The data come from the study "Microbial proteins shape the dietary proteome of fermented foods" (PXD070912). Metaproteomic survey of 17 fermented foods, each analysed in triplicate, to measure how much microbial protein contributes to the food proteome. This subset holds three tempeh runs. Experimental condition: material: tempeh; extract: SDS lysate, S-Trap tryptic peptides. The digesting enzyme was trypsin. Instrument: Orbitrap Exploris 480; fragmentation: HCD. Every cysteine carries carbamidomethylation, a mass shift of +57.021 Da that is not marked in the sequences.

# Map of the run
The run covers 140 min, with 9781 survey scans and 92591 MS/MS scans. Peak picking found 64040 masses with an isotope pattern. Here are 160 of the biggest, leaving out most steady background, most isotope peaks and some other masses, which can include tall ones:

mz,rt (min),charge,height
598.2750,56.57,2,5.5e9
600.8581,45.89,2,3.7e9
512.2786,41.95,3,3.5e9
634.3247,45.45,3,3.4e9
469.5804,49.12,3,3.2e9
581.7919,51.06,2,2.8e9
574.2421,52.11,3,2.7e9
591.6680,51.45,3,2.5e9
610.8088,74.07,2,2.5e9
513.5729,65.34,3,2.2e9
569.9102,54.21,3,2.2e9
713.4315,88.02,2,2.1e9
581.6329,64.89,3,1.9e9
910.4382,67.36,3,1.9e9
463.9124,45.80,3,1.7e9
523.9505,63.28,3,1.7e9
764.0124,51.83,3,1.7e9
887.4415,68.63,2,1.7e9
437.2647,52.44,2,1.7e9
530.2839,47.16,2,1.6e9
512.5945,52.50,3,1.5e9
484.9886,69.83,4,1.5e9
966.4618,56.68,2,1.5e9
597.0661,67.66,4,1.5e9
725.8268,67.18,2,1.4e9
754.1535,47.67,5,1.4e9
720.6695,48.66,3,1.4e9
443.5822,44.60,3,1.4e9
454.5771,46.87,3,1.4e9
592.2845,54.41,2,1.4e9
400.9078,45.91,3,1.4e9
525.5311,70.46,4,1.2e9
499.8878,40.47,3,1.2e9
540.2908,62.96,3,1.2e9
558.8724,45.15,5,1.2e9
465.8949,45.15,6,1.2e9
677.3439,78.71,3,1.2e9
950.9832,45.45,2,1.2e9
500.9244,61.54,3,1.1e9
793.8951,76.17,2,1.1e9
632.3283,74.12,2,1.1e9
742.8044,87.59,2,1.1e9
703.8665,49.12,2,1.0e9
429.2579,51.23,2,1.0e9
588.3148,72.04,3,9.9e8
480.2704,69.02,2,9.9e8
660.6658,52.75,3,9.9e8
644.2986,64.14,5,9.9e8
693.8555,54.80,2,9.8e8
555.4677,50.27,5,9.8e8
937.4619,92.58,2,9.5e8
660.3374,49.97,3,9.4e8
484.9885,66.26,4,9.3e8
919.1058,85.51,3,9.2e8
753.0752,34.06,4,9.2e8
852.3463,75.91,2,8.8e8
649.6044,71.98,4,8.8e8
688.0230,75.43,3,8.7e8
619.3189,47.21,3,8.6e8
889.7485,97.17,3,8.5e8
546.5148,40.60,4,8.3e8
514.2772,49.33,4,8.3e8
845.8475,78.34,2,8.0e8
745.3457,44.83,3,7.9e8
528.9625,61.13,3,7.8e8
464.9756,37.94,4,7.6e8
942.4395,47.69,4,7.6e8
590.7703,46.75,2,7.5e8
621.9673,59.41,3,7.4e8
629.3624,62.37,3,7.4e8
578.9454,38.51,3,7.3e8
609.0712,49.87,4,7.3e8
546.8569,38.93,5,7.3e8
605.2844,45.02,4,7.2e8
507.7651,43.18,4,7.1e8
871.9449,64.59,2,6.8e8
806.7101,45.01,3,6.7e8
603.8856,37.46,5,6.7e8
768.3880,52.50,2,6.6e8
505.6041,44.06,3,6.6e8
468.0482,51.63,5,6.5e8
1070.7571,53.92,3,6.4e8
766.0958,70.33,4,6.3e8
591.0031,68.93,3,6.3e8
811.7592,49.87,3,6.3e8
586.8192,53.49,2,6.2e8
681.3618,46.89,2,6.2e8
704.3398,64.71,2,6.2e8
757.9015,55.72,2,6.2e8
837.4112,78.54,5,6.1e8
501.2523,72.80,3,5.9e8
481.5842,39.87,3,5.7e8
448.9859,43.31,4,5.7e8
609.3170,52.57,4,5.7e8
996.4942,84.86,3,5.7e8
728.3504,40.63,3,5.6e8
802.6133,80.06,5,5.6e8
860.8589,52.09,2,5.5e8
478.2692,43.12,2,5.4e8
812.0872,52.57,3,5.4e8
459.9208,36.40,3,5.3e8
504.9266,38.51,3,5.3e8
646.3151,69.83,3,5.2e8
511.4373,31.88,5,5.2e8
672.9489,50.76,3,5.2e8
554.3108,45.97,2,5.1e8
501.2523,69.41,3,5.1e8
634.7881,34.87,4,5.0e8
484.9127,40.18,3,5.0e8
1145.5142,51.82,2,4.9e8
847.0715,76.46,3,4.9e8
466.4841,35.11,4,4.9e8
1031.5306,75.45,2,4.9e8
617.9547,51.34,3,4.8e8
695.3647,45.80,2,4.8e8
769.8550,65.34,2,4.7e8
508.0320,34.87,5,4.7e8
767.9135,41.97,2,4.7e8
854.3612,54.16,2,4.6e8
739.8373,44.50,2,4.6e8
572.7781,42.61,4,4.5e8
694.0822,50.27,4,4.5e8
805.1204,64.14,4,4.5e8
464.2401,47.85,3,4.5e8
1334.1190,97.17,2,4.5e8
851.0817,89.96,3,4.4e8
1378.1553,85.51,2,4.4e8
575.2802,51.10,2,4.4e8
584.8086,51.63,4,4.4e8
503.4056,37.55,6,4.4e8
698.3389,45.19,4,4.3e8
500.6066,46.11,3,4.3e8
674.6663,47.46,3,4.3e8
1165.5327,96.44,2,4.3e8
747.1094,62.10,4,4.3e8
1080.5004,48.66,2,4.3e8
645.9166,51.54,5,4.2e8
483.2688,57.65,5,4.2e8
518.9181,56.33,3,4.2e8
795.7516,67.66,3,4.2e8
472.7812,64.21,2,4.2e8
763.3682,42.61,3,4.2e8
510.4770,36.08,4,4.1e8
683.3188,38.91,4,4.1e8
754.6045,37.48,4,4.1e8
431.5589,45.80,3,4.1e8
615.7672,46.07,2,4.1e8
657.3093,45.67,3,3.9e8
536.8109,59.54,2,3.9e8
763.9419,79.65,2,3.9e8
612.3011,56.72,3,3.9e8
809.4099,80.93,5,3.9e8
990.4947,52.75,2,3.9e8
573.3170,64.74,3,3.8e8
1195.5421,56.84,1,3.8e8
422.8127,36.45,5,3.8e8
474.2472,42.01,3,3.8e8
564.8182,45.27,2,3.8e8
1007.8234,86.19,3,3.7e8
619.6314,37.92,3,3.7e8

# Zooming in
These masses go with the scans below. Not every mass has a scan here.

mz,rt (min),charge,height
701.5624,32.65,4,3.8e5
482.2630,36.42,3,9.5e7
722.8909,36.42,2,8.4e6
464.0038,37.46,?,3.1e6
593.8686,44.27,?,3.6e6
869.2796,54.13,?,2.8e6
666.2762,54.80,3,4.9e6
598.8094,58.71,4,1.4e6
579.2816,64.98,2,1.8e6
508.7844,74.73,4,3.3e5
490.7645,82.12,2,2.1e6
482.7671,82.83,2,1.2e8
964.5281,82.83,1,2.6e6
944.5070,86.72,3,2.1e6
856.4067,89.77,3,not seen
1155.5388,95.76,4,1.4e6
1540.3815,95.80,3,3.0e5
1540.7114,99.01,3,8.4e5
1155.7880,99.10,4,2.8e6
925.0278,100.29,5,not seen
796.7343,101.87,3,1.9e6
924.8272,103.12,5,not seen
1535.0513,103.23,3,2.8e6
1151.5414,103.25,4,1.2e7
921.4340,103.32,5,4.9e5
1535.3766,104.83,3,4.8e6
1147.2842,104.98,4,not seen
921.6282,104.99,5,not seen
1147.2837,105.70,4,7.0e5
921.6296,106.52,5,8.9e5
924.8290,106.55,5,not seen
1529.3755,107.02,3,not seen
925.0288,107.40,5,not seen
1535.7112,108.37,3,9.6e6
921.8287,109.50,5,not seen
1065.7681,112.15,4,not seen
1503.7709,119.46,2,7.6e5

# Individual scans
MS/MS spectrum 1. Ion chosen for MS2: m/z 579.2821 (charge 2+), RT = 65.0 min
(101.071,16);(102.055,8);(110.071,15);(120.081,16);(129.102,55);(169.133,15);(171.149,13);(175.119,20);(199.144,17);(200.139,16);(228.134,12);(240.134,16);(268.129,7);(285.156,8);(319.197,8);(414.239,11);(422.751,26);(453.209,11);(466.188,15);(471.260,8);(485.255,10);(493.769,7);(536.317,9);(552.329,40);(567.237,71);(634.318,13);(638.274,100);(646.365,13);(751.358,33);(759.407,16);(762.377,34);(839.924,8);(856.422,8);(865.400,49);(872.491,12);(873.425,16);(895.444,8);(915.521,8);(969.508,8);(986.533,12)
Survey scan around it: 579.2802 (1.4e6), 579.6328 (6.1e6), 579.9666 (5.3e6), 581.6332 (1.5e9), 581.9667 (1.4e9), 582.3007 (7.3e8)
Best match: (-17.03)-QGVQGAWETAK
Match probability: 0.90
Next best: nothing close
Interpreted peaks: 101.071: Imm-Q | 102.055: Imm-E | 129.102: y1-H2O | 200.139: y2-H2O | 240.134: a3 | 268.129: b3 | 319.197: y3 | 453.209: b5 | 634.318: y5 | 762.377: y7
Probably mixed in: KMEKELINLATMCR (3+), giving 175.119: y1 | 466.188: y3 | 567.237: y4 | 638.274: y5 | 751.358: y6 | 759.407: b6 | 865.400: y7 | 872.491: b7 | 986.533: b8

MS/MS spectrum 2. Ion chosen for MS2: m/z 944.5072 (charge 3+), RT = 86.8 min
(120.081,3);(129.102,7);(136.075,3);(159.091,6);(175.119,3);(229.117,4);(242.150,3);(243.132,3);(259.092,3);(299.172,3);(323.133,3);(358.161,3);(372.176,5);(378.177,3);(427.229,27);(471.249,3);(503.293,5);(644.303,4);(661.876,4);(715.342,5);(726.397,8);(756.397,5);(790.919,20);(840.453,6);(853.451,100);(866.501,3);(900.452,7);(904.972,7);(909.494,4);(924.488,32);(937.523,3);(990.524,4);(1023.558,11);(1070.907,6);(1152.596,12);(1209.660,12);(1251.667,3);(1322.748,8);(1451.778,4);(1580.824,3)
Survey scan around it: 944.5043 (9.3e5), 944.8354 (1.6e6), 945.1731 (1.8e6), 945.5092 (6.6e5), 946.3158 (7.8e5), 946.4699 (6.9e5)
Best match: AAVSWEAGKPLVIEEVEVAPPQAGEVR
Match probability: 0.90
Next best: nothing close
Interpreted peaks: 159.091: Imm-W | 175.119: y1 | 229.117: internal EV | 242.150: b3 | 243.132: internal IE | 259.092: internal EE | 358.161: internal EEV | 372.176: internal IEE | 427.229: y8++ | 644.303: b6 | 661.876: b13++ | 715.342: b7 | 726.397: b14++ | 756.397: y7 | 790.919: b15++ | 840.453: b16++ | 853.451: y8 | 900.452: b9 | 904.972: b17++ | 924.488: y9 | 1023.558: y10 | 1152.596: y11 | 1209.660: b12 | 1251.667: y12 | 1322.748: b13 | 1451.778: b14 | 1580.824: b15

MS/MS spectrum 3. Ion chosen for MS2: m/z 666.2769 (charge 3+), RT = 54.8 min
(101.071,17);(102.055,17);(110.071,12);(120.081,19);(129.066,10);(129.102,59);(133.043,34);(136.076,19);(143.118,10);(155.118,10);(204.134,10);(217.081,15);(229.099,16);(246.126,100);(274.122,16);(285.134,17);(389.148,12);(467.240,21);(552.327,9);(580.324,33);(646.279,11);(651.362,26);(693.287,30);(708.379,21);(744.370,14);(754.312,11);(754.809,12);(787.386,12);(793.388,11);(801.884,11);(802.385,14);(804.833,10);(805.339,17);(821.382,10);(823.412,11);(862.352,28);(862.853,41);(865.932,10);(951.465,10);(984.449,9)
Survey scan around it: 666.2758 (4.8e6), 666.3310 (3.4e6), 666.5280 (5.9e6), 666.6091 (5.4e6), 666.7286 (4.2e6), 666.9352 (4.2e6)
Best match: CLDTTDFCYKPCKSSD
Match probability: 0.90
Next best: nothing close
Interpreted peaks: 120.081: Imm-F | 133.043: a1 | 136.076: Imm-Y | 246.126: a2 | 274.122: b2 | 389.148: b3 | 646.279: y10++ | 693.287: y6 | 754.312: y12++ | 754.809: y12++ isotope | 804.833: y13++ | 805.339: y13++ isotope | 821.382: y7 | 862.352: y14++ | 862.853: y14++ isotope | 984.449: y8

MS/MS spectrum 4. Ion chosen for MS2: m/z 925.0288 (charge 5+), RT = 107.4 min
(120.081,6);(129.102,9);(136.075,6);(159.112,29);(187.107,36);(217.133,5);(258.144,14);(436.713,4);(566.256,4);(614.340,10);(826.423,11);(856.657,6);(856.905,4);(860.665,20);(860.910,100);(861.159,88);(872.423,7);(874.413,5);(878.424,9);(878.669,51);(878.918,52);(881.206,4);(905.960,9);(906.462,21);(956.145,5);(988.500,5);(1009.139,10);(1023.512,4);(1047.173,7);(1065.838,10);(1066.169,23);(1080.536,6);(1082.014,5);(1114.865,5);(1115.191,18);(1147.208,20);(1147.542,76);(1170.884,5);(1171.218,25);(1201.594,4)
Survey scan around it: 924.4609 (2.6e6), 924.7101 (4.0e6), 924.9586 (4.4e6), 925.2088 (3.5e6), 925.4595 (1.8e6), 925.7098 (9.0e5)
Best match: no peptide assigned

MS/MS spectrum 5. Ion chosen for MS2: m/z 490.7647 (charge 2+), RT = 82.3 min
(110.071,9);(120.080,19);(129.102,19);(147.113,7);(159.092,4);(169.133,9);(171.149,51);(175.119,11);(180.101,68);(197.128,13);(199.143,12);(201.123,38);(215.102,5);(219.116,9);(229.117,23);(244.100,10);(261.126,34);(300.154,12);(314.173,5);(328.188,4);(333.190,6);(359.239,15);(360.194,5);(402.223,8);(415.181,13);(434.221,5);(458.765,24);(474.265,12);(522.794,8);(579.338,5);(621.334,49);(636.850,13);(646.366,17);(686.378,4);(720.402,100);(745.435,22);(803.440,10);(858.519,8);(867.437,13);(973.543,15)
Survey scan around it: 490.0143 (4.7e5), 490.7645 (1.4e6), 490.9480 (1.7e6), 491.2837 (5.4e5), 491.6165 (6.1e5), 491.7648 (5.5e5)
Best match: LM(+15.99)VFDLAR
Match probability: 0.99
Next best: nothing close
Interpreted peaks: 120.080: Imm-F | 175.119: y1 | 197.128: b2-CH4SO | 261.126: b2 | 300.154: internal DLA | 359.239: y3 | 360.194: b3 | 402.223: y7-CH4SO++ | 434.221: y7++ | 458.765: precursor-CH4SO++ | 474.265: y4 | 621.334: y5 | 720.402: y6 | 803.440: y7-CH4SO | 867.437: y7
Probably mixed in: VVDLADIVANKWK (3+), giving 147.113: y1 | 199.143: b2 | 333.190: y2 | 646.366: y5 | 745.435: y6 | 858.519: y7 | 973.543: y8

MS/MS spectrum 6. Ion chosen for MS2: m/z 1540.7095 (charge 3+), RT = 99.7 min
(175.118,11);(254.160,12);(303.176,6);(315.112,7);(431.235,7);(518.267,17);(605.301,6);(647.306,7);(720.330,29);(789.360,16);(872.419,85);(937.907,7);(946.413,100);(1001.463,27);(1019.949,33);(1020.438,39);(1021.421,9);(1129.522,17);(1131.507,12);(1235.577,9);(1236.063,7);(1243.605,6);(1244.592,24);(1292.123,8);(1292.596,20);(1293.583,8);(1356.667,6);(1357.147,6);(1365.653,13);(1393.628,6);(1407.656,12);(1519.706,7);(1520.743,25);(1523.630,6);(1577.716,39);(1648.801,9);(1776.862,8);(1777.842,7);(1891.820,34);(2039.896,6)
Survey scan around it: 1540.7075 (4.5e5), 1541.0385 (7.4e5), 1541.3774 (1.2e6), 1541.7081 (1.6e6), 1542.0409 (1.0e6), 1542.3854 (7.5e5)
Best match: RPSYTN(+0.98)GPQEIYIQQGNGIFGM(+15.99)IFPGCPSTYQEPQESQQR
Match probability: 0.99
Next best: nothing close
Interpreted peaks: 175.118: y1 | 254.160: b2 | 303.176: y2 | 315.112: internal PGC | 431.235: y3 | 518.267: y4 | 605.301: b5 | 647.306: y5 | 720.330: b6 | 789.360: y13++ | 872.419: y7 | 937.907: y16-NH3++ | 946.413: y16++ | 1001.463: y8 | 1019.949: y17++ | 1129.522: y9 | 1131.507: b10 | 1244.592: b11 | 1292.596: y10 | 1393.628: y11 | 1407.656: b12 | 1520.743: b13 | 1577.716: y13 | 1648.801: b14 | 1776.862: b15 | 1891.820: y16

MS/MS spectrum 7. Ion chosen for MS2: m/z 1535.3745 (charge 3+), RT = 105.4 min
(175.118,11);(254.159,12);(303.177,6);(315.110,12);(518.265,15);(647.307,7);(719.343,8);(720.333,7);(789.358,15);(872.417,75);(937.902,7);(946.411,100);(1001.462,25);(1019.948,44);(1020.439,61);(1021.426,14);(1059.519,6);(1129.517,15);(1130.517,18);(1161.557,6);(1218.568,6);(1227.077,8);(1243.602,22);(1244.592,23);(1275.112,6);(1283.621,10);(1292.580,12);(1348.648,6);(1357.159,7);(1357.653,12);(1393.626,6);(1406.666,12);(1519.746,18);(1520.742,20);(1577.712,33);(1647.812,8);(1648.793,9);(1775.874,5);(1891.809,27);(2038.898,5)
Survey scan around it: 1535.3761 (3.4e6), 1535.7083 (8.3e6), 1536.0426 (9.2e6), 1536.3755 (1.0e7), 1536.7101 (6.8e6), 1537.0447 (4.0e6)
Compared with scan 6, this peptide measures about 16.01 Da lighter. Shared peaks include scan 6's y9, y10, y11, y13, y13++, y16, y16++ and y17++.
Best match: RPSYTNGPQEIYIQQGN(+0.98)GIFGMIFPGCPSTYQEPQESQQR
Match probability: 0.85
Next best: nothing close
Interpreted peaks: 175.118: y1 | 254.159: b2 | 303.177: y2 | 315.110: internal PGC | 518.265: y4 | 647.307: y5 | 719.343: b6 | 789.358: y13++ | 872.417: y7 | 937.902: y16-NH3++ | 946.411: y16++ | 1019.948: y17++ | 1059.519: b19++ | 1129.517: y9 | 1130.517: b10 | 1161.557: b21++ | 1218.568: b22-NH3++ | 1227.077: b22++ | 1243.602: b11 | 1275.112: b23-NH3++ | 1283.621: b23++ | 1292.580: y10 | 1348.648: b24-NH3++ | 1357.159: b24++ | 1357.653: b24++ isotope | 1393.626: y11 | 1406.666: b12 | 1519.746: b13 | 1520.742: b13 isotope | 1577.712: y13 | 1647.812: b14 | 1775.874: b15 | 1891.809: y16 | 2038.898: y17

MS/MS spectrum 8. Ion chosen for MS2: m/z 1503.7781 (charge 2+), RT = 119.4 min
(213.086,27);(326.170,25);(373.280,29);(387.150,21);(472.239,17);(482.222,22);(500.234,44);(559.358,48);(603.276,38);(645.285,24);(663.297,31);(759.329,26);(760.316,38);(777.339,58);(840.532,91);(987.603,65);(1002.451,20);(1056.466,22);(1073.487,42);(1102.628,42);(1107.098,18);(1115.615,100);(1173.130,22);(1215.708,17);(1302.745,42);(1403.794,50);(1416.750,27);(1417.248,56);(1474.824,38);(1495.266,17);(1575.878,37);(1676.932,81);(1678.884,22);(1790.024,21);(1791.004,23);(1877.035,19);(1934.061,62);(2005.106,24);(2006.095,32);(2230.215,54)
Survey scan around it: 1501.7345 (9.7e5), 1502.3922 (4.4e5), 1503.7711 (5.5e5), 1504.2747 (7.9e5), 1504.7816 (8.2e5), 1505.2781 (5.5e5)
Best match: SSPDIYNPQAGSITTATSLDFPALWLLK
Match probability: 0.99
Next best: nothing close
Interpreted peaks: 213.086: internal PD | 326.170: internal PDI | 373.280: y3 | 387.150: b4 | 472.239: a5 | 482.222: b5-H2O | 500.234: b5 | 559.358: y4 | 603.276: internal PDIYN | 645.285: b6-H2O | 663.297: b6 | 759.329: b7-H2O | 760.316: b7-NH3 | 777.339: b7 | 840.532: y7 | 987.603: y8 | 1002.451: b9 | 1056.466: b10-NH3 | 1073.487: b10 | 1102.628: y9 | 1107.098: y21-NH3++ | 1115.615: y21++ | 1215.708: y10 | 1302.745: y11 | 1403.794: y12 | 1416.750: y26++ | 1417.248: y26++ isotope | 1474.824: y13 | 1495.266: precursor-NH3++ | 1575.878: y14 | 1676.932: y15 | 1790.024: y16 | 1877.035: y17 | 1934.061: y18 | 2005.106: y19 | 2006.095: y19 isotope | 2230.215: y21

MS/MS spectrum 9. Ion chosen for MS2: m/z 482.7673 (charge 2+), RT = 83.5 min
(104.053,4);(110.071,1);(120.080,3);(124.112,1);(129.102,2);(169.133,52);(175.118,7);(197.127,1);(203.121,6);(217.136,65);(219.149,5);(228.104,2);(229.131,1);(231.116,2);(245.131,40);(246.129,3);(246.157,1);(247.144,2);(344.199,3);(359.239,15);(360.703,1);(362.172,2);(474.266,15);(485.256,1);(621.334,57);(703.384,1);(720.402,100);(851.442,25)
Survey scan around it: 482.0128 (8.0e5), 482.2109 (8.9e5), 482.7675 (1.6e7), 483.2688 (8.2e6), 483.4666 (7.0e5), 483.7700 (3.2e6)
Relative to scan 5, the neutral mass is about 15.99 Da lighter. Shared peaks include scan 5's y1, y3, y4, y5 and y6. Moved by the same mass: scan 5's b2 to 245.131, b3 to 344.199, y7 to 851.442.
Best match: LMVFDLAR
Match probability: 0.99
Next best: nothing close
Interpreted peaks: 104.053: Imm-M | 120.080: Imm-F | 175.118: y1 | 203.121: internal MV-CO | 217.136: a2 | 219.149: internal VF-CO | 229.131: y2-NH3 | 231.116: internal MV | 245.131: b2 | 246.157: y2 | 247.144: internal VF | 344.199: b3 | 359.239: y3 | 360.703: y6++ | 362.172: internal VFD | 474.266: y4 | 621.334: y5 | 720.402: y6 | 851.442: y7

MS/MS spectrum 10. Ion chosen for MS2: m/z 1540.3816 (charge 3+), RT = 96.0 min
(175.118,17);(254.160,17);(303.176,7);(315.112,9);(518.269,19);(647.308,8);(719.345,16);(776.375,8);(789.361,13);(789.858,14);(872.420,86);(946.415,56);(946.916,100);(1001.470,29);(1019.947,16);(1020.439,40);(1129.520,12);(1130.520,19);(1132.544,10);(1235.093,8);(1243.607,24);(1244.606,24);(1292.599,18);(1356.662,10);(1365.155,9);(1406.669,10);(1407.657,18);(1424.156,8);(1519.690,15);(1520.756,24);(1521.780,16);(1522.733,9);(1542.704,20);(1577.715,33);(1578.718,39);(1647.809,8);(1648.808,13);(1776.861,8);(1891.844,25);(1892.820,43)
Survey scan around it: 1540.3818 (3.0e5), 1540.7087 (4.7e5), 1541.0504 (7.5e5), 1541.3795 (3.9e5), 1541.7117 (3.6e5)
Relative to scan 6, the neutral mass is about 0.98 Da lighter. Shared peaks include scan 6's y4, y5, y7, y9, y13, y13++, y16++ and y17++. Moved by the same mass: that scan's b6 to 719.345, b10 to 1130.520, b11 to 1243.607, b12 to 1406.669, b14 to 1647.809.
Best match: RPSYTNGPQEIYIQQGNGIFGM(+15.99)IFPGCPSTYQEPQESQQR
Match probability: 0.90
Next best: nothing close
Interpreted peaks: 175.118: y1 | 254.160: b2 | 303.176: y2 | 315.112: internal PGC | 518.269: y4 | 647.308: y5 | 719.345: b6 | 776.375: b7 | 789.361: y13++ | 789.858: y13++ isotope | 872.420: y7 | 946.415: y16++ | 946.916: y16++ isotope | 1001.470: b9 | 1019.947: y17++ | 1129.520: y9 | 1130.520: b10 | 1132.544: b20++ | 1243.607: b11 | 1244.606: b11 isotope | 1406.669: b12 | 1577.715: y13 | 1578.718: y13 isotope | 1647.809: b14 | 1648.808: b14 isotope

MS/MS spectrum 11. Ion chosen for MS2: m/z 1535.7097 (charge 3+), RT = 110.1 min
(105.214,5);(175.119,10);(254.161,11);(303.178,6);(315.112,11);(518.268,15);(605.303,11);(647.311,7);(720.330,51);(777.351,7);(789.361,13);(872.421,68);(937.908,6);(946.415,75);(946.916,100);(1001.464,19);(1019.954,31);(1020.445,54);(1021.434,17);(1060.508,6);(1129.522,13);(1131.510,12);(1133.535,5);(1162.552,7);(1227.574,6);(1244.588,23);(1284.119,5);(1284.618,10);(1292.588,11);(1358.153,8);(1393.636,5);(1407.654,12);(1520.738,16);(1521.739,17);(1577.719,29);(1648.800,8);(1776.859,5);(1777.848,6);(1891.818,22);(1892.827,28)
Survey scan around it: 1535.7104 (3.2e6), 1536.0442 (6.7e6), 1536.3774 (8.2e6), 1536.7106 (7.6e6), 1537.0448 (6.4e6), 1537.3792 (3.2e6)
Relative to scan 7, this peptide measures about 1.01 Da heavier. The peaks in common include that scan's y9, y10, y11, y13, y13++, y16, y16++ and y17++. Moved by the same mass: scan 7's b10 to 1131.510, b11 to 1244.588, b12 to 1407.654, b13 to 1520.738, b14 to 1648.800.
Best match: RPSYTN(+0.98)GPQEIYIQQGN(+0.98)GIFGMIFPGCPSTYQEPQESQQR
Match probability: 0.90
Next best: nothing close
Interpreted peaks: 175.119: y1 | 254.161: b2 | 303.178: y2 | 315.112: internal PGC | 518.268: y4 | 605.303: b5 | 647.311: y5 | 720.330: b6 | 777.351: b7 | 789.361: y13++ | 872.421: y7 | 937.908: y16-NH3++ | 946.415: y16++ | 946.916: y16++ isotope | 1001.464: y8 | 1019.954: y17++ | 1129.522: y9 | 1131.510: b10 | 1133.535: b20++ | 1227.574: b22++ | 1244.588: b11 | 1284.119: b23++ | 1284.618: b23++ isotope | 1292.588: y10 | 1393.636: y11 | 1407.654: b12 | 1520.738: b13 | 1521.739: b13 isotope | 1577.719: y13 | 1648.800: b14 | 1776.859: b15 | 1777.848: b15 isotope | 1891.818: y16 | 1892.827: y16 isotope

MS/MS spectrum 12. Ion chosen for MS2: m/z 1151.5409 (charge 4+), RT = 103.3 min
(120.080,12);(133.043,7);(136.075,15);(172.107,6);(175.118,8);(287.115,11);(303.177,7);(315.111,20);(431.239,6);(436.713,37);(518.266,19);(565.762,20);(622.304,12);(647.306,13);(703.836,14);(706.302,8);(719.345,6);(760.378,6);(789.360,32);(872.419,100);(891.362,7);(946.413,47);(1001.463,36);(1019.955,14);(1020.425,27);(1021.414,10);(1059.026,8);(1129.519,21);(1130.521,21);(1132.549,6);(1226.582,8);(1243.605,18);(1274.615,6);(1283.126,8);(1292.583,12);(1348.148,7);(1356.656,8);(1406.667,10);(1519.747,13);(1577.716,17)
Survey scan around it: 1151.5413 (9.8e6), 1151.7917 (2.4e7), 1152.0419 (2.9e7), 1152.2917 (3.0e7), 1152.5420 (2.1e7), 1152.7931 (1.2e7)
Compared with scan 7, the neutral mass is about 0.97 Da lighter. Shared peaks include scan 7's y5, y7, y9, y10, y13, y13++, y16++ and y17++. Shifted by that mass, divided by the ion's charge: scan 7's b19++ to 1059.026, b22++ to 1226.582, b23++ to 1283.126, b24++ to 1356.656.
Best match: RPSYTNGPQEIYIQQGNGIFGMIFPGCPSTYQEPQESQQR
Match probability: 0.99
Next best: nothing close
Interpreted peaks: 120.080: Imm-F | 133.043: Imm-C(cam) | 136.075: Imm-Y | 175.118: y1 | 303.177: y2 | 315.111: internal PGC | 431.239: y3 | 436.713: y7++ | 518.266: y4 | 565.762: b10++ | 622.304: b11++ | 647.306: y5 | 703.836: b12++ | 706.302: internal PSTYQE | 719.345: b6 | 760.378: b13++ | 789.360: y13++ | 872.419: y7 | 946.413: y16++ | 1019.955: y17++ | 1059.026: b19++ | 1129.519: y9 | 1130.521: b10 | 1132.549: b20++ | 1226.582: b22++ | 1243.605: b11 | 1274.615: b23-NH3++ | 1283.126: b23++ | 1292.583: y10 | 1348.148: b24-NH3++ | 1356.656: b24++ | 1406.667: b12 | 1519.747: b13 | 1577.716: y13

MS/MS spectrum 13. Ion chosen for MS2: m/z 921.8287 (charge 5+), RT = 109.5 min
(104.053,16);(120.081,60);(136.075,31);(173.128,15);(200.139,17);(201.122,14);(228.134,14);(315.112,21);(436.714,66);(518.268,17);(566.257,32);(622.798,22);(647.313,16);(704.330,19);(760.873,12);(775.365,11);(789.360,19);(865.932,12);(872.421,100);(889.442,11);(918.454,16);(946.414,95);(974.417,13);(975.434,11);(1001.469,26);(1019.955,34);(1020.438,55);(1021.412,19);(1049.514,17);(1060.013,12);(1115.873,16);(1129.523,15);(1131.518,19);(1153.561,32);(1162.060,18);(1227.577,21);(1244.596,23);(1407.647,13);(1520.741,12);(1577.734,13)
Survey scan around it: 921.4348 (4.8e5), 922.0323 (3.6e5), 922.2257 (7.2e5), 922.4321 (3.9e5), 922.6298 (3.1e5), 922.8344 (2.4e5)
Same neutral mass as scan 11, at another charge. The peaks in common include that scan's y5, y7, y8, y9, y13, y13++, y16++ and y17++.
Best match: RPSYTN(+0.98)GPQEIYIQQGN(+0.98)GIFGMIFPGCPSTYQEPQESQQR
Match probability: 0.65
Next best: nothing close
Interpreted peaks: 104.053: Imm-M | 120.081: Imm-F | 136.075: Imm-Y | 315.112: internal PGC | 436.714: y7++ | 518.268: y4 | 566.257: b10++ | 622.798: b11++ | 647.313: y5 | 704.330: b12++ | 760.873: b13++ | 775.365: y6 | 789.360: y13++ | 872.421: y7 | 946.414: y16++ | 1001.469: y8 | 1019.955: y17++ | 1060.013: b19++ | 1129.523: y9 | 1131.518: b10 | 1153.561: b21-NH3++ | 1162.060: b21++ | 1227.577: b22++ | 1244.596: b11 | 1407.647: b12 | 1520.741: b13 | 1577.734: y13

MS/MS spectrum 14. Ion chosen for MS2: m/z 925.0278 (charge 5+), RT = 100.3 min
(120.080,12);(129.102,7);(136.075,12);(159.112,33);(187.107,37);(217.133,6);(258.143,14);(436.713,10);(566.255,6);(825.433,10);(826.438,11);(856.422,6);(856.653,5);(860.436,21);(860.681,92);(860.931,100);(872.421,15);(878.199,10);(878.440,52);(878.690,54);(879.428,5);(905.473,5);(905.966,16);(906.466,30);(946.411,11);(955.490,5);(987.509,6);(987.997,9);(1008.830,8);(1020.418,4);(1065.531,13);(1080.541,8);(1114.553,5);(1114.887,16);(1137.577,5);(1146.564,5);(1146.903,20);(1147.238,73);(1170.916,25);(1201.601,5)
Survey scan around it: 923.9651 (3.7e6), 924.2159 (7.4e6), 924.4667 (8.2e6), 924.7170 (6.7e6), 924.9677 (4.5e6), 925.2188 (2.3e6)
Best match: RPSYTN(+0.98)GPQEIYIQQGN(+0.98)GIFGM(+15.99)IFPGCPSTYQEPQESQQR
Match probability: 0.20
Next best: RPSYTN(+0.98)GPQEIYIQQGNGIFGM(+15.99)IFPGCPSTYQEPQESQQR picked at isotope +1 (0.10)
Interpreted peaks, taking the likeliest candidate: 120.080: Imm-F | 136.075: Imm-Y | 436.713: y7++ | 566.255: b10++ | 872.421: y7 | 946.411: y16++

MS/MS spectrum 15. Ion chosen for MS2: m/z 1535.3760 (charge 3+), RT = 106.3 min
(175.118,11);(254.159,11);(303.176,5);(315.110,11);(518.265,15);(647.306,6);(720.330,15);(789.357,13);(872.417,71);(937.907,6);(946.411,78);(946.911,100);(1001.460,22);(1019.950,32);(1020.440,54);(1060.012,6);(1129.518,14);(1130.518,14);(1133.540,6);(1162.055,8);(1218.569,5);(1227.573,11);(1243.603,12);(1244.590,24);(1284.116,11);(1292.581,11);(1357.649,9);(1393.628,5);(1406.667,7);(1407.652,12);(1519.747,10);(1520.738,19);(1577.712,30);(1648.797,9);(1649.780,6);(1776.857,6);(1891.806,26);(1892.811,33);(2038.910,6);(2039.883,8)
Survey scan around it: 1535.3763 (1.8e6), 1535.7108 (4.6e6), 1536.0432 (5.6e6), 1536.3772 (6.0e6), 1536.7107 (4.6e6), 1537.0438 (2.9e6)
Same precursor as scan 7. A modification may sit on another residue here, which would move the fragments between the two sites. Recurring here: scan 7's y10, y11, y13, y13++, y16, y16++, y17 and y17++.
Best match: RPSYTN(+0.98)GPQEIYIQQGNGIFGMIFPGCPSTYQEPQESQQR
Match probability: 0.85
Next best: nothing close
Interpreted peaks: 175.118: y1 | 254.159: b2 | 303.176: y2 | 315.110: internal PGC | 518.265: y4 | 647.306: y5 | 720.330: b6 | 789.357: y13++ | 872.417: y7 | 937.907: y16-NH3++ | 946.411: y16++ | 946.911: y16++ isotope | 1001.460: y8 | 1019.950: y17++ | 1129.518: y9 | 1130.518: y9 isotope | 1218.569: b22-NH3++ | 1227.573: b11-NH3 | 1244.590: b11 | 1292.581: y10 | 1393.628: y11 | 1407.652: b12 | 1520.738: b13 | 1577.712: y13 | 1648.797: b14 | 1776.857: b15 | 1891.806: y16 | 1892.811: y16 isotope | 2038.910: y17

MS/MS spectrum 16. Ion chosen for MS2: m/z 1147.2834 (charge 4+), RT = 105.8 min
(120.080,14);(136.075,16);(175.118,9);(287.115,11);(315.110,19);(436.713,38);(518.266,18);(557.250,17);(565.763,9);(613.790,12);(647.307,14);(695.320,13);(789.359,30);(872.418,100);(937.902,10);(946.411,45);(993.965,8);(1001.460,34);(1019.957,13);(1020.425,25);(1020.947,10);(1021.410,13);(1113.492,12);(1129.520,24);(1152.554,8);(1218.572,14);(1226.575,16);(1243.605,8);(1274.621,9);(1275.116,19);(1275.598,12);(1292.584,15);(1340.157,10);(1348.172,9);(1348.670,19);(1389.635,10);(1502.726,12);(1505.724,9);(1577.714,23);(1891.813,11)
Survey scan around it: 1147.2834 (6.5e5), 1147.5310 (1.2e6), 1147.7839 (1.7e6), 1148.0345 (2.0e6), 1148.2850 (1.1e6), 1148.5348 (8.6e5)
Best match: unknown

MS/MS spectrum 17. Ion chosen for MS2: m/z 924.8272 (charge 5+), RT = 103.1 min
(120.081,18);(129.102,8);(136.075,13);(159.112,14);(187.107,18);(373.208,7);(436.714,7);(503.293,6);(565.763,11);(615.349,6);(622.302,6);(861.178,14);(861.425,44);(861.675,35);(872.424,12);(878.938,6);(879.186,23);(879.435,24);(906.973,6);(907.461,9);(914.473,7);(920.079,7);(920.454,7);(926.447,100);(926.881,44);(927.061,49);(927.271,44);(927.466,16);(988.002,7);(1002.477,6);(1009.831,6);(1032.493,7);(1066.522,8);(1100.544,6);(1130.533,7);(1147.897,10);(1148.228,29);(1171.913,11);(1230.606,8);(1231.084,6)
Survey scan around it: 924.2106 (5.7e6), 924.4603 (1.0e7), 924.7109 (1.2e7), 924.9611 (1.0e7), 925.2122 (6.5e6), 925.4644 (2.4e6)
Best match: RPSYTNGPQEIYIQQGN(+0.98)GIFGM(+15.99)IFPGCPSTYQEPQESQQR
Match probability: 0.25
Next best: RPSYTNGPQEIYIQQGNGIFGMIFP(+15.99)GCPSTYQEPQESQQR picked at isotope +1 (0.05); RPSYTNGPQEIYIQQGNGIFGM(+15.99)IFPGCPSTYQEPQESQQR picked at isotope +1 (0.05)
Interpreted peaks, taking the likeliest candidate: 120.081: Imm-F | 136.075: Imm-Y | 436.714: y7++ | 565.763: b10++ | 622.302: b11++ | 872.424: y7 | 879.435: b15-H2O++ | 1130.533: b10

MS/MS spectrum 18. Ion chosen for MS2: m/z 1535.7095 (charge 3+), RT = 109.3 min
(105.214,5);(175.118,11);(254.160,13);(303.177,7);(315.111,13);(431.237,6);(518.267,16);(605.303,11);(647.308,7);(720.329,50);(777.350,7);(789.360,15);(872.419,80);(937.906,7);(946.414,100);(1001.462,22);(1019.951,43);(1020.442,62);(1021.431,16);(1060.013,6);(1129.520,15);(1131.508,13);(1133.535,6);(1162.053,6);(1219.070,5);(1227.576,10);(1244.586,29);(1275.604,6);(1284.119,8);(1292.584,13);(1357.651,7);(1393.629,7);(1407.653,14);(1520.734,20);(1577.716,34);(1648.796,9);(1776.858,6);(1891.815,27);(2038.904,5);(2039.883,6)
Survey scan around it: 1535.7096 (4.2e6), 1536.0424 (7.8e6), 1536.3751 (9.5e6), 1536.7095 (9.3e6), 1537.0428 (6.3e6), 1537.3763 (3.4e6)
Same precursor as scan 11. The peaks in common include scan 11's y9, y10, y11, y13, y13++, y16, y16++ and y17++.
Best match: RPSYTN(+0.98)GPQEIYIQQGN(+0.98)GIFGMIFPGCPSTYQEPQESQQR
Match probability: 0.95
Next best: nothing close
Interpreted peaks: 175.118: y1 | 254.160: b2 | 303.177: y2 | 315.111: internal PGC | 431.237: y3 | 518.267: y4 | 605.303: b5 | 647.308: y5 | 720.329: b6 | 777.350: b7 | 789.360: y13++ | 872.419: y7 | 937.906: y16-NH3++ | 946.414: y16++ | 1001.462: y8 | 1019.951: y17++ | 1060.013: b19++ | 1129.520: y9 | 1131.508: b10 | 1133.535: b20++ | 1162.053: b21++ | 1219.070: b22-NH3++ | 1227.576: b22++ | 1244.586: b11 | 1275.604: b23-NH3++ | 1284.119: b23++ | 1292.584: y10 | 1357.651: b24++ | 1393.629: y11 | 1407.653: b12 | 1520.734: b13 | 1577.716: y13 | 1648.796: b14 | 1776.858: b15 | 1891.815: y16 | 2038.904: y17

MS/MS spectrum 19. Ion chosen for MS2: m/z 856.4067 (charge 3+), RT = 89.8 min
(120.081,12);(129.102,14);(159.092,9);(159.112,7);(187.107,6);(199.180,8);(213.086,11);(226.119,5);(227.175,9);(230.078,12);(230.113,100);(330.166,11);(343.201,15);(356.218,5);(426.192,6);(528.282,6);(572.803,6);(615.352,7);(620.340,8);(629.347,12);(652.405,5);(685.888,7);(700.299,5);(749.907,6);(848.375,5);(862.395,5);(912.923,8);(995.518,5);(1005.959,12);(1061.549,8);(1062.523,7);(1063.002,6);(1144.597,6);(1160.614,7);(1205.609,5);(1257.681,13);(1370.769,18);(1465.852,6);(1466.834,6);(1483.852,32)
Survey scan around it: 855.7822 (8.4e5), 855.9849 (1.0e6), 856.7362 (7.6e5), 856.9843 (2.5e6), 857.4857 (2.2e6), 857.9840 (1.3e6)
Best match: DNLTLWTSDITDDAGDEIKETSK
Match probability: 0.60
Next best: nothing close
Interpreted peaks: 129.102: y1-H2O | 159.092: y3-H2O++ | 230.078: b2 | 426.192: b4-H2O | 862.395: y16++ | 912.923: y17++ | 1005.959: y18++ | 1062.523: y19++

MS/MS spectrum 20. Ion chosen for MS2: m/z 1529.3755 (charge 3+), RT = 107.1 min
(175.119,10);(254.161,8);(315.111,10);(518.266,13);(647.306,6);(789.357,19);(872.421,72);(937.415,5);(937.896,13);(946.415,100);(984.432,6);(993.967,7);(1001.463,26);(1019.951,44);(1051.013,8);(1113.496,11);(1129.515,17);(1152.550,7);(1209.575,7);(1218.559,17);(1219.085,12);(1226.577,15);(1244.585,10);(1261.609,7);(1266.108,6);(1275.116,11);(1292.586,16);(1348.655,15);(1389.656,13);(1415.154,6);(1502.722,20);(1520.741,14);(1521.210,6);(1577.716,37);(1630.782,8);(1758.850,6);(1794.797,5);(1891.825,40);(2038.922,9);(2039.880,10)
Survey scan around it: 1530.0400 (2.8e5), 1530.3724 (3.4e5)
Best match: RPSYTN(-17.03)GPQEIYIQQGNGIFGMIFPGCPSTYQEPQESQQR
Match probability: 0.45
Next best: RPSYTNGPQ(-17.03)EIYIQQGNGIFGMIFPGCPSTYQEPQESQQR (0.20)
Interpreted peaks, taking the likeliest candidate: 175.119: y1 | 254.161: b2 | 315.111: internal PGC | 518.266: y4 | 647.306: y5 | 789.357: y13++ | 872.421: y7 | 937.415: y16-H2O++ | 937.896: y16-NH3++ | 946.415: y16++ | 984.432: y8-NH3 | 993.967: b18++ | 1001.463: y8 | 1019.951: y17++ | 1113.496: b10 | 1129.515: y9 | 1152.550: b21++ | 1226.577: b11 | 1266.108: b23-NH3++ | 1292.586: y10 | 1389.656: b12 | 1502.722: b13 | 1577.716: y13 | 1630.782: b14 | 1758.850: b15 | 1891.825: y16

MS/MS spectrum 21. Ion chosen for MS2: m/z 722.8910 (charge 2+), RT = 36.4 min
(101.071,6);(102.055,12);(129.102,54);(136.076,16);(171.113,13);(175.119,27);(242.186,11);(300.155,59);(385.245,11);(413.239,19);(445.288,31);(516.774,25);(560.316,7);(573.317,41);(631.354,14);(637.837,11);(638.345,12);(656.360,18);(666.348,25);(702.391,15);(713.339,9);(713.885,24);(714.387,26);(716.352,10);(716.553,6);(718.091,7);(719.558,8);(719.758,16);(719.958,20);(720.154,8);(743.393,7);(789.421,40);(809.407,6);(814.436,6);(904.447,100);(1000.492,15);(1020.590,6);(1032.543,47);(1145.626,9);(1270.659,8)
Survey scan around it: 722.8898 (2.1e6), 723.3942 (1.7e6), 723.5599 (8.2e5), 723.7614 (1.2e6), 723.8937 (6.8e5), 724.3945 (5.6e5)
Best match: LGELKDSAADAAKR
Match probability: 0.99
Next best: nothing close
Interpreted peaks: 102.055: Imm-E | 171.113: b2 | 175.119: y1 | 242.186: internal LK | 300.155: b3 | 385.245: a4 | 413.239: b4 | 445.288: y4 | 516.774: y10++ | 560.316: y5 | 573.317: y11++ | 631.354: y6 | 637.837: y12++ | 638.345: b6-H2O | 656.360: b6 | 666.348: y13++ | 702.391: y7 | 713.885: precursor-H2O++ | 714.387: precursor-H2O++ isotope | 743.393: b7 | 789.421: y8 | 814.436: b8 | 904.447: y9 | 1000.492: b10 | 1032.543: y10 | 1145.626: y11 | 1270.659: b13

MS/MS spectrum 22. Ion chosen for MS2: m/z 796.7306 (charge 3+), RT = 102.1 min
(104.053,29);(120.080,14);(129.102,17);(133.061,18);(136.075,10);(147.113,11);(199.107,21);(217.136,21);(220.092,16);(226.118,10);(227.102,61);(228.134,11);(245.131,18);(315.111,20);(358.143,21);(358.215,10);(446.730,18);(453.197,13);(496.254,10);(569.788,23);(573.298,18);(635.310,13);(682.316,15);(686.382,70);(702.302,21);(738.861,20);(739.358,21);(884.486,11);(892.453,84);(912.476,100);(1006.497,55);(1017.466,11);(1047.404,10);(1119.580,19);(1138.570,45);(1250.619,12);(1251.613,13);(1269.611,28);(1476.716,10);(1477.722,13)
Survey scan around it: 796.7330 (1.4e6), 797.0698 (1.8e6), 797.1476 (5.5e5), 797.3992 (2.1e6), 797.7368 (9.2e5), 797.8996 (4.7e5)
Best match: SSRLEIPEPEMINPLADYWK
Match probability: 0.99
Next best: nothing close
Interpreted peaks: 104.053: Imm-M | 129.102: y1-H2O | 136.075: Imm-Y | 147.113: y1 | 199.107: internal PE-CO | 217.136: internal MI-CO | 227.102: internal PE | 228.134: internal IN | 245.131: internal MI | 358.143: internal PEM | 446.730: y7++ | 453.197: internal PEPE | 496.254: y3 | 569.788: b10++ | 573.298: b5 | 635.310: b11++ | 682.316: y5 | 686.382: b6 | 738.861: y12++ | 739.358: y12++ isotope | 884.486: a8 | 892.453: y7 | 912.476: b8 | 1006.497: y8 | 1119.580: y9 | 1138.570: b10 | 1250.619: y10 | 1251.613: y10 isotope | 1269.611: b11 | 1476.716: y12 | 1477.722: y12 isotope

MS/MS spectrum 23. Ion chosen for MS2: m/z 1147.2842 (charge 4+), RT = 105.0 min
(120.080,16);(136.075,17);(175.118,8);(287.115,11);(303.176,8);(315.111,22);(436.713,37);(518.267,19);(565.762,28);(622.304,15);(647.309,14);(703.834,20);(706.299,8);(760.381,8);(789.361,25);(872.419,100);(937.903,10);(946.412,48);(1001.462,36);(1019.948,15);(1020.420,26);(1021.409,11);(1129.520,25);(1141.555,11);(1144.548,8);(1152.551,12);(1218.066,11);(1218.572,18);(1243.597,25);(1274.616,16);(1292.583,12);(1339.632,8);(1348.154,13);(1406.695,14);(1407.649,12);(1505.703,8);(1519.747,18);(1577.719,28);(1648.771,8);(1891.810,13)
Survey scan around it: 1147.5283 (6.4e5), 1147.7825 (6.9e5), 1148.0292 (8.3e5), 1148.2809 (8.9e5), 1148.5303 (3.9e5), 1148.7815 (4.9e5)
Best match: RPSYTNGPQEIYIQQGN(-17.03)GIFGMIFPGCPSTYQEPQESQQR
Match probability: 0.20
Next best: RPSYTNGPQEIYIQ(-17.03)QGNGIFGMIFPGCPSTYQEPQESQQR (0.10); RPSYTNGPQEIYIQQ(-17.03)GNGIFGMIFPGCPSTYQEPQESQQR (0.10)
Interpreted peaks, taking the likeliest candidate: 120.080: Imm-F | 136.075: Imm-Y | 175.118: y1 | 303.176: y2 | 315.111: internal PGC | 436.713: y7++ | 518.267: y4 | 565.762: b10++ | 622.304: b11++ | 647.309: y5 | 703.834: b12++ | 706.299: internal PSTYQE | 760.381: b13++ | 789.361: y13++ | 872.419: y7 | 937.903: y16-NH3++ | 946.412: y16++ | 1019.948: y17++ | 1129.520: y9 | 1152.551: b21++ | 1218.066: b22++ | 1218.572: b22++ isotope | 1243.597: b11 | 1274.616: b23++ | 1292.583: y10 | 1339.632: b24-NH3++ | 1348.154: b24++ | 1519.747: b13 | 1577.719: y13 | 1891.810: y16

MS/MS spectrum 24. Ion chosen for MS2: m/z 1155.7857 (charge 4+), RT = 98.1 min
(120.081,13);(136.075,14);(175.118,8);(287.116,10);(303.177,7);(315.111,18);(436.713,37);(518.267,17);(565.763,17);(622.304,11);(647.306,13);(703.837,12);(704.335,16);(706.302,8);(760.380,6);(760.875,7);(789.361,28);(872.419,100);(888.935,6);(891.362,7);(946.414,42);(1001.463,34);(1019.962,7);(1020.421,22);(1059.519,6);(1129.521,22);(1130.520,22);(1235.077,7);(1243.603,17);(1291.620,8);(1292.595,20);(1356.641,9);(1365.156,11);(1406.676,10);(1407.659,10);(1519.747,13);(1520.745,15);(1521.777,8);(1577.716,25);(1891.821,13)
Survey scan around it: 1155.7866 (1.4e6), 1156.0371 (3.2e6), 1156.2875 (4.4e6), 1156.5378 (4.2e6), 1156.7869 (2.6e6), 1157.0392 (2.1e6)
Same neutral mass as scan 6, in a different charge state, but 2 min earlier. A modification may sit on another residue here, which would move the fragments between the two sites. The peaks in common include that scan's y5, y7, y9, y10, y13, y13++, y16 and y16++.
Best match: RPSYTNGPQEIYIQQGN(+0.98)GIFGM(+15.99)IFPGCPSTYQEPQESQQR
Match probability: 0.65
Next best: RPSYTNGPQEIYIQ(+0.98)QGNGIFGM(+15.99)IFPGCPSTYQEPQESQQR (0.10); RPSYTNGPQEIYIQQ(+0.98)GNGIFGM(+15.99)IFPGCPSTYQEPQESQQR (0.10)
Interpreted peaks, taking the likeliest candidate: 120.081: Imm-F | 136.075: Imm-Y | 175.118: y1 | 303.177: y2 | 315.111: internal PGC | 436.713: y7++ | 518.267: y4 | 565.763: b10++ | 622.304: b11++ | 647.306: y5 | 703.837: b12++ | 704.335: b12++ isotope | 706.302: internal PSTYQE | 760.380: b13++ | 760.875: b13++ isotope | 789.361: y13++ | 872.419: y7 | 946.414: y16++ | 1059.519: b19++ | 1129.521: y9 | 1130.520: b10 | 1235.077: b22++ | 1243.603: b11 | 1291.620: b23++ | 1292.595: y10 | 1356.641: b24-NH3++ | 1365.156: b24++ | 1406.676: b12 | 1519.747: b13 | 1520.745: b13 isotope | 1577.716: y13 | 1891.821: y16

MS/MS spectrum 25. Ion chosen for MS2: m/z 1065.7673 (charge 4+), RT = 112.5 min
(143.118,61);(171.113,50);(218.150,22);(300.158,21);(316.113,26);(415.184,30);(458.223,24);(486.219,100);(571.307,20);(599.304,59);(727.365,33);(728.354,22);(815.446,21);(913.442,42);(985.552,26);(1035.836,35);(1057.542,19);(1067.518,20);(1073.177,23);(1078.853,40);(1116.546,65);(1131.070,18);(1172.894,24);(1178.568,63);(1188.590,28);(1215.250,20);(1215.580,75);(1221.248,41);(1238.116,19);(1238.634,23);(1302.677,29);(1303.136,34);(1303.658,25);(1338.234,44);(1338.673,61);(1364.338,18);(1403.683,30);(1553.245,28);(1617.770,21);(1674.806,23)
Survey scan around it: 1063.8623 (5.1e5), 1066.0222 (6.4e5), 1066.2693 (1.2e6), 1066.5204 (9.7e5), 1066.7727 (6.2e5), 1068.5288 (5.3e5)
Best match: AVEDAIQWLEGNQMAEVDEFEDKQKELEGICNPIIAK
Match probability: 0.90
Next best: nothing close
Interpreted peaks: 143.118: a2 | 171.113: b2 | 218.150: y2 | 300.158: b3 | 316.113: internal EDA | 415.184: b4 | 458.223: a5 | 486.219: b5 | 571.307: a6 | 599.304: b6 | 727.365: b7 | 815.446: y7 | 913.442: b8 | 985.552: y9 | 1035.836: y27+++ | 1057.542: y18-H2O++ | 1078.853: y28+++ | 1116.546: y29+++ | 1131.070: y19++ | 1178.568: y30+++ | 1188.590: y20++ | 1221.248: y31+++ | 1238.116: y21++ | 1403.683: y24++ | 1553.245: y27++ | 1617.770: y28++

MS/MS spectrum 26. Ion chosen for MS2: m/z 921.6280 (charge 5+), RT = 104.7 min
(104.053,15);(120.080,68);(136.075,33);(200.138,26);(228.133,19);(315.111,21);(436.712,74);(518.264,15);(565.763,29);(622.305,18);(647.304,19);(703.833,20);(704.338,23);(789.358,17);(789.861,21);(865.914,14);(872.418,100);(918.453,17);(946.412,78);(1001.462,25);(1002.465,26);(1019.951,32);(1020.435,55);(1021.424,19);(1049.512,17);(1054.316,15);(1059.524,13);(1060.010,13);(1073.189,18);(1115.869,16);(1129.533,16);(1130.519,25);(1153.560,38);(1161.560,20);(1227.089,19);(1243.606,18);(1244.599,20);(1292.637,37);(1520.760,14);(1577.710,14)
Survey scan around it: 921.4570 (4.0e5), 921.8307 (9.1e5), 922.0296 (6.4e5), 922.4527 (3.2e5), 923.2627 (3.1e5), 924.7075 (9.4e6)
Same neutral mass as scan 7, at another charge. Recurring here: that scan's y4, y5, y7, y9, y13, y13++, y16++ and y17++.
Best match: RPSYTNGPQEIYIQQGN(+0.98)GIFGMIFPGCPSTYQEPQESQQR
Match probability: 0.70
Next best: nothing close
Interpreted peaks: 104.053: Imm-M | 120.080: Imm-F | 136.075: Imm-Y | 315.111: internal PGC | 436.712: y7++ | 518.264: y4 | 565.763: b10++ | 622.305: b11++ | 647.304: y5 | 703.833: b12++ | 704.338: b12++ isotope | 789.358: y13++ | 789.861: y13++ isotope | 872.418: y7 | 946.412: y16++ | 1001.462: b9 | 1002.465: b9 isotope | 1019.951: y17++ | 1059.524: b19++ | 1129.533: y9 | 1130.519: b10 | 1161.560: b21++ | 1227.089: b22++ | 1243.606: b11 | 1244.599: b11 isotope | 1577.710: y13

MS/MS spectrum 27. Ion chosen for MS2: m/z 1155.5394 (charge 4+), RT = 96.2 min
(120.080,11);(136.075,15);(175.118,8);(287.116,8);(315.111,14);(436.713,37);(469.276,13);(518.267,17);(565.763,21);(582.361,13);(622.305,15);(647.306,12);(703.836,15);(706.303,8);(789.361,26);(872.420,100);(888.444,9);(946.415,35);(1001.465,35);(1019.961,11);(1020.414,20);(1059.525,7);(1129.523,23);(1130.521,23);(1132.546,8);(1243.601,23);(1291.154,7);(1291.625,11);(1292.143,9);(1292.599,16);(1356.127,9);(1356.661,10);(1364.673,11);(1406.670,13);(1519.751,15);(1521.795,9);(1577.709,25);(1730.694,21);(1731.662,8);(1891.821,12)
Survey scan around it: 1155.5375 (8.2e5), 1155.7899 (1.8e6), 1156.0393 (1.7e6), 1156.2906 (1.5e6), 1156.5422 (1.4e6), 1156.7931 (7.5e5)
Same neutral mass as scan 10, at another charge and at about the same time. Recurring here: scan 10's y4, y5, y7, y9, y13, y13++, y16++ and y17++.
Best match: RPSYTNGPQEIYIQQGNGIFGM(+15.99)IFPGCPSTYQEPQESQQR
Match probability: 0.90
Next best: nothing close
Interpreted peaks: 120.080: Imm-F | 136.075: Imm-Y | 175.118: y1 | 315.111: internal PGC | 436.713: y7++ | 518.267: y4 | 565.763: b10++ | 622.305: b11++ | 647.306: y5 | 703.836: b12++ | 706.303: internal PSTYQE | 789.361: y13++ | 872.420: y7 | 888.444: b15++ | 946.415: y16++ | 1019.961: y17++ | 1129.523: y9 | 1130.521: b10 | 1132.546: b20++ | 1243.601: b11 | 1292.599: y10 | 1364.673: b24++ | 1406.670: b12 | 1519.751: b13 | 1577.709: y13 | 1891.821: y16

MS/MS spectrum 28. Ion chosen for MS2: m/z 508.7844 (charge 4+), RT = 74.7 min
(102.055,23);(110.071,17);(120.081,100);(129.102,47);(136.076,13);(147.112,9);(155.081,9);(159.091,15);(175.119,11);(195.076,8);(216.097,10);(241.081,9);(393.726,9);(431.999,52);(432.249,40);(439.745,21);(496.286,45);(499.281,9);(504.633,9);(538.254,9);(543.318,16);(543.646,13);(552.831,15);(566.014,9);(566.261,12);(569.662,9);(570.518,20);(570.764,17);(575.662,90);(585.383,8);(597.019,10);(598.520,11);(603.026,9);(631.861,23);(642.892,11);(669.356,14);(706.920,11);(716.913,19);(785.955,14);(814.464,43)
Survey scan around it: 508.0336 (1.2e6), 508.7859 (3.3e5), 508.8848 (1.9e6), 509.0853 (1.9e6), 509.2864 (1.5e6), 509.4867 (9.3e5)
Best match: NELDKGIGTIISSPYRIR
Match probability: 0.90
Next best: nothing close
Interpreted peaks: 102.055: Imm-E | 136.076: Imm-Y | 175.119: y1 | 216.097: a2 | 439.745: y7++ | 496.286: y8++ | 552.831: y9++ | 597.019: y16+++ | 631.861: y11++ | 716.913: y13++

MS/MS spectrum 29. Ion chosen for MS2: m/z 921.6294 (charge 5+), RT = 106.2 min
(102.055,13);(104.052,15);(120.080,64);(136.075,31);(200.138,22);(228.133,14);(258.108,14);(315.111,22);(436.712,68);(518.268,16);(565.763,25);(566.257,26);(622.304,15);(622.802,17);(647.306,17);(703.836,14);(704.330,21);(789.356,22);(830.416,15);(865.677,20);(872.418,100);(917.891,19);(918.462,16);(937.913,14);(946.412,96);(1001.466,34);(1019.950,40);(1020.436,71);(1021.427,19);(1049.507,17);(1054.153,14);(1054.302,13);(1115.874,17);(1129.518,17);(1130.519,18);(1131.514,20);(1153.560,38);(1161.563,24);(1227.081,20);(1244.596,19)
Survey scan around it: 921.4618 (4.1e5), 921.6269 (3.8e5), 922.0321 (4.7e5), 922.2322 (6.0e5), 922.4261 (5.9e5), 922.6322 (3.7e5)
The same neutral mass as scan 15, at another charge and at about the same time. A modification may sit on another residue here, which would move the fragments between the two sites. Recurring here: scan 15's y4, y5, y7, y9, y13++, y16++ and y17++.
Best match: RPSYTNGPQEIYIQQGN(+0.98)GIFGMIFPGCPSTYQEPQESQQR
Match probability: 0.60
Next best: RPSYTN(+0.98)GPQEIYIQQGNGIFGMIFPGCPSTYQEPQESQQR (0.15)
Interpreted peaks, taking the likeliest candidate: 102.055: Imm-E | 104.052: Imm-M | 120.080: Imm-F | 136.075: Imm-Y | 258.108: internal QE | 315.111: internal PGC | 436.712: y7++ | 518.268: y4 | 565.763: b10++ | 622.304: b11++ | 622.802: b11++ isotope | 647.306: y5 | 703.836: b12++ | 789.356: y13++ | 872.418: y7 | 946.412: y16++ | 1019.950: y17++ | 1129.518: y9 | 1130.519: b10 | 1131.514: b10 isotope | 1161.563: b21++ | 1227.081: b22++

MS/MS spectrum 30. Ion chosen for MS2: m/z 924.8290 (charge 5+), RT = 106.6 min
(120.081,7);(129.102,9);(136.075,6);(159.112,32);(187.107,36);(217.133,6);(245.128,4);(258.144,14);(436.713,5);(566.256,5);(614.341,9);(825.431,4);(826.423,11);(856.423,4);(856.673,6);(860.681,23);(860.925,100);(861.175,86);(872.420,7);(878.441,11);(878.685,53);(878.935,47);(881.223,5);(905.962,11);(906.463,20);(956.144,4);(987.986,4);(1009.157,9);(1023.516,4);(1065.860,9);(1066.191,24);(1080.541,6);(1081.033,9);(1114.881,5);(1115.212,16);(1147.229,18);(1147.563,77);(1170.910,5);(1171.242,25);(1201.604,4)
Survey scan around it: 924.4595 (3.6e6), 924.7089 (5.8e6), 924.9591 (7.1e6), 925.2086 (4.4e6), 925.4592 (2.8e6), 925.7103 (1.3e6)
Best match: RPSYTN(+0.98)GPQEIYIQQGNGIFGMIFP(+15.99)GCPSTYQEPQESQQR
Match probability: 0.15
Next best: RPSYTN(+0.98)GPQEIYIQQGNGIFGM(+15.99)IFPGCPSTYQEPQESQQR (0.10)
Interpreted peaks, taking the likeliest candidate: 120.081: Imm-F | 136.075: Imm-Y | 436.713: y7++ | 566.256: b10++ | 872.420: y7

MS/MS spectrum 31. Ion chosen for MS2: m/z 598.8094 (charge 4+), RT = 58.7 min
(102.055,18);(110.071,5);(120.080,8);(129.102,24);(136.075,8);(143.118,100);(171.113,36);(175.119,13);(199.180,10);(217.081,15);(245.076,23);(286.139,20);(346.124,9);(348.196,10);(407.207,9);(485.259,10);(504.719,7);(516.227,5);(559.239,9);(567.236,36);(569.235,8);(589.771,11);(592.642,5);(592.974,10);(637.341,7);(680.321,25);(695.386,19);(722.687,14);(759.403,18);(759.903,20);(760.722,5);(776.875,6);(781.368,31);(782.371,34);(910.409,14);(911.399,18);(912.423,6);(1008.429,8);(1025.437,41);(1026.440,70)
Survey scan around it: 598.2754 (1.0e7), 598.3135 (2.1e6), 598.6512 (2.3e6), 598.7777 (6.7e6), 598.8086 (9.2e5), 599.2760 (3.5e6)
Best match: ILSEEEQAKENVYIQKWER
Match probability: 0.60
Next best: nothing close
Interpreted peaks: 102.055: Imm-E | 136.075: Imm-Y | 175.119: y1 | 199.180: a2 | 722.687: y17+++

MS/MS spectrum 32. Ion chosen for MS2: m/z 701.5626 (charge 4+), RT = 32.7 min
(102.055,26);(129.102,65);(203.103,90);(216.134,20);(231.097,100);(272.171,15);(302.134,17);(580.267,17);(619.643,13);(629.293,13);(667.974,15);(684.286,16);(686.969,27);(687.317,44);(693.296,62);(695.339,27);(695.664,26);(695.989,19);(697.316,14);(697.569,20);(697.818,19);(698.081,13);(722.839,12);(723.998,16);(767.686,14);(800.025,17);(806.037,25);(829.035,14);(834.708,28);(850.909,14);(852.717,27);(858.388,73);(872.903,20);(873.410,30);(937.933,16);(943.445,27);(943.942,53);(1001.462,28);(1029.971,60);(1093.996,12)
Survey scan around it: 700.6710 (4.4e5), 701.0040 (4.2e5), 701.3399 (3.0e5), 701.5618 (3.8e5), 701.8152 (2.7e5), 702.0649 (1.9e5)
Best match: TEASNNQGGAENEENKEKEEASNAPR
Match probability: 0.90
Next best: nothing close
Interpreted peaks: 102.055: Imm-E | 203.103: a2 | 231.097: b2 | 272.171: y2 | 302.134: b3 | 667.974: y18+++ | 697.316: precursor-NH3++++ | 697.569: precursor-NH3++++ isotope | 697.818: precursor-NH3++++ 2nd isotope | 767.686: y21+++ | 834.708: y23+++ | 858.388: y24+++ | 872.903: y15++ | 873.410: y8 | 1001.462: y18++ | 1029.971: y19++ | 1093.996: y20++

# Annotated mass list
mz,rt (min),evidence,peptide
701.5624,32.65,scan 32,TEASNNQGGAENEENKEKEEASNAPR
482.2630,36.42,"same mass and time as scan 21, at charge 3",LGELKDSAADAAKR
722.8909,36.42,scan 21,LGELKDSAADAAKR
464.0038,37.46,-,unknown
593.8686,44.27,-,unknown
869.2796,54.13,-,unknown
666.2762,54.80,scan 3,CLDTTDFCYKPCKSSD
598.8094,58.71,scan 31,ILSEEEQAKENVYIQKWER (uncertain)
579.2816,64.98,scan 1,(-17.03)-QGVQGAWETAK
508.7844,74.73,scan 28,NELDKGIGTIISSPYRIR
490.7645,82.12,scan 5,LM(+15.99)VFDLAR
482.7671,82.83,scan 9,LMVFDLAR
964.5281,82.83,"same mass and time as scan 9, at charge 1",LMVFDLAR
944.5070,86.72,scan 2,AAVSWEAGKPLVIEEVEVAPPQAGEVR
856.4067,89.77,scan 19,DNLTLWTSDITDDAGDEIKETSK (uncertain)
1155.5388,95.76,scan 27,RPSYTNGPQEIYIQQGNGIFGM(+15.99)IFPGCPSTYQEPQESQQR
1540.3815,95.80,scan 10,RPSYTNGPQEIYIQQGNGIFGM(+15.99)IFPGCPSTYQEPQESQQR
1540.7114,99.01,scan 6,RPSYTN(+0.98)GPQEIYIQQGNGIFGM(+15.99)IFPGCPSTYQEPQESQQR
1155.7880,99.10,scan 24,RPSYTNGPQEIYIQQGN(+0.98)GIFGM(+15.99)IFPGCPSTYQEPQESQQR (site uncertain)
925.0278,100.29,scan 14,RPSYTN(+0.98)GPQEIYIQQGN(+0.98)GIFGM(+15.99)IFPGCPSTYQEPQESQQR (only a guess)
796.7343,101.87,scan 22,SSRLEIPEPEMINPLADYWK
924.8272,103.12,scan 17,RPSYTNGPQEIYIQQGN(+0.98)GIFGM(+15.99)IFPGCPSTYQEPQESQQR (only a guess)
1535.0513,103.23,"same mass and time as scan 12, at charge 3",RPSYTNGPQEIYIQQGNGIFGMIFPGCPSTYQEPQESQQR
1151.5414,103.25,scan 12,RPSYTNGPQEIYIQQGNGIFGMIFPGCPSTYQEPQESQQR
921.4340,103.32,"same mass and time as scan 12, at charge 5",RPSYTNGPQEIYIQQGNGIFGMIFPGCPSTYQEPQESQQR
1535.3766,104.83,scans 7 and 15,RPSYTNGPQEIYIQQGN(+0.98)GIFGMIFPGCPSTYQEPQESQQR
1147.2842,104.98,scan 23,RPSYTNGPQEIYIQQGN(-17.03)GIFGMIFPGCPSTYQEPQESQQR (only a guess)
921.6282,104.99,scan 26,RPSYTNGPQEIYIQQGN(+0.98)GIFGMIFPGCPSTYQEPQESQQR (uncertain)
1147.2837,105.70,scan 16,unknown
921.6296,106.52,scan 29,RPSYTNGPQEIYIQQGN(+0.98)GIFGMIFPGCPSTYQEPQESQQR (uncertain)
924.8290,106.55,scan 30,RPSYTN(+0.98)GPQEIYIQQGNGIFGMIFP(+15.99)GCPSTYQEPQESQQR (only a guess)
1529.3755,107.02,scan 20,RPSYTN(-17.03)GPQEIYIQQGNGIFGMIFPGCPSTYQEPQESQQR (only a guess)
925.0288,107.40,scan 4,unknown
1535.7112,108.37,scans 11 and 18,RPSYTN(+0.98)GPQEIYIQQGN(+0.98)GIFGMIFPGCPSTYQEPQESQQR
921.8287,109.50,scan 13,RPSYTN(+0.98)GPQEIYIQQGN(+0.98)GIFGMIFPGCPSTYQEPQESQQR (uncertain)
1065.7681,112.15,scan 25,AVEDAIQWLEGNQMAEVDEFEDKQKELEGICNPIIAK
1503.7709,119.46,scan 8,SSPDIYNPQAGSITTATSLDFPALWLLK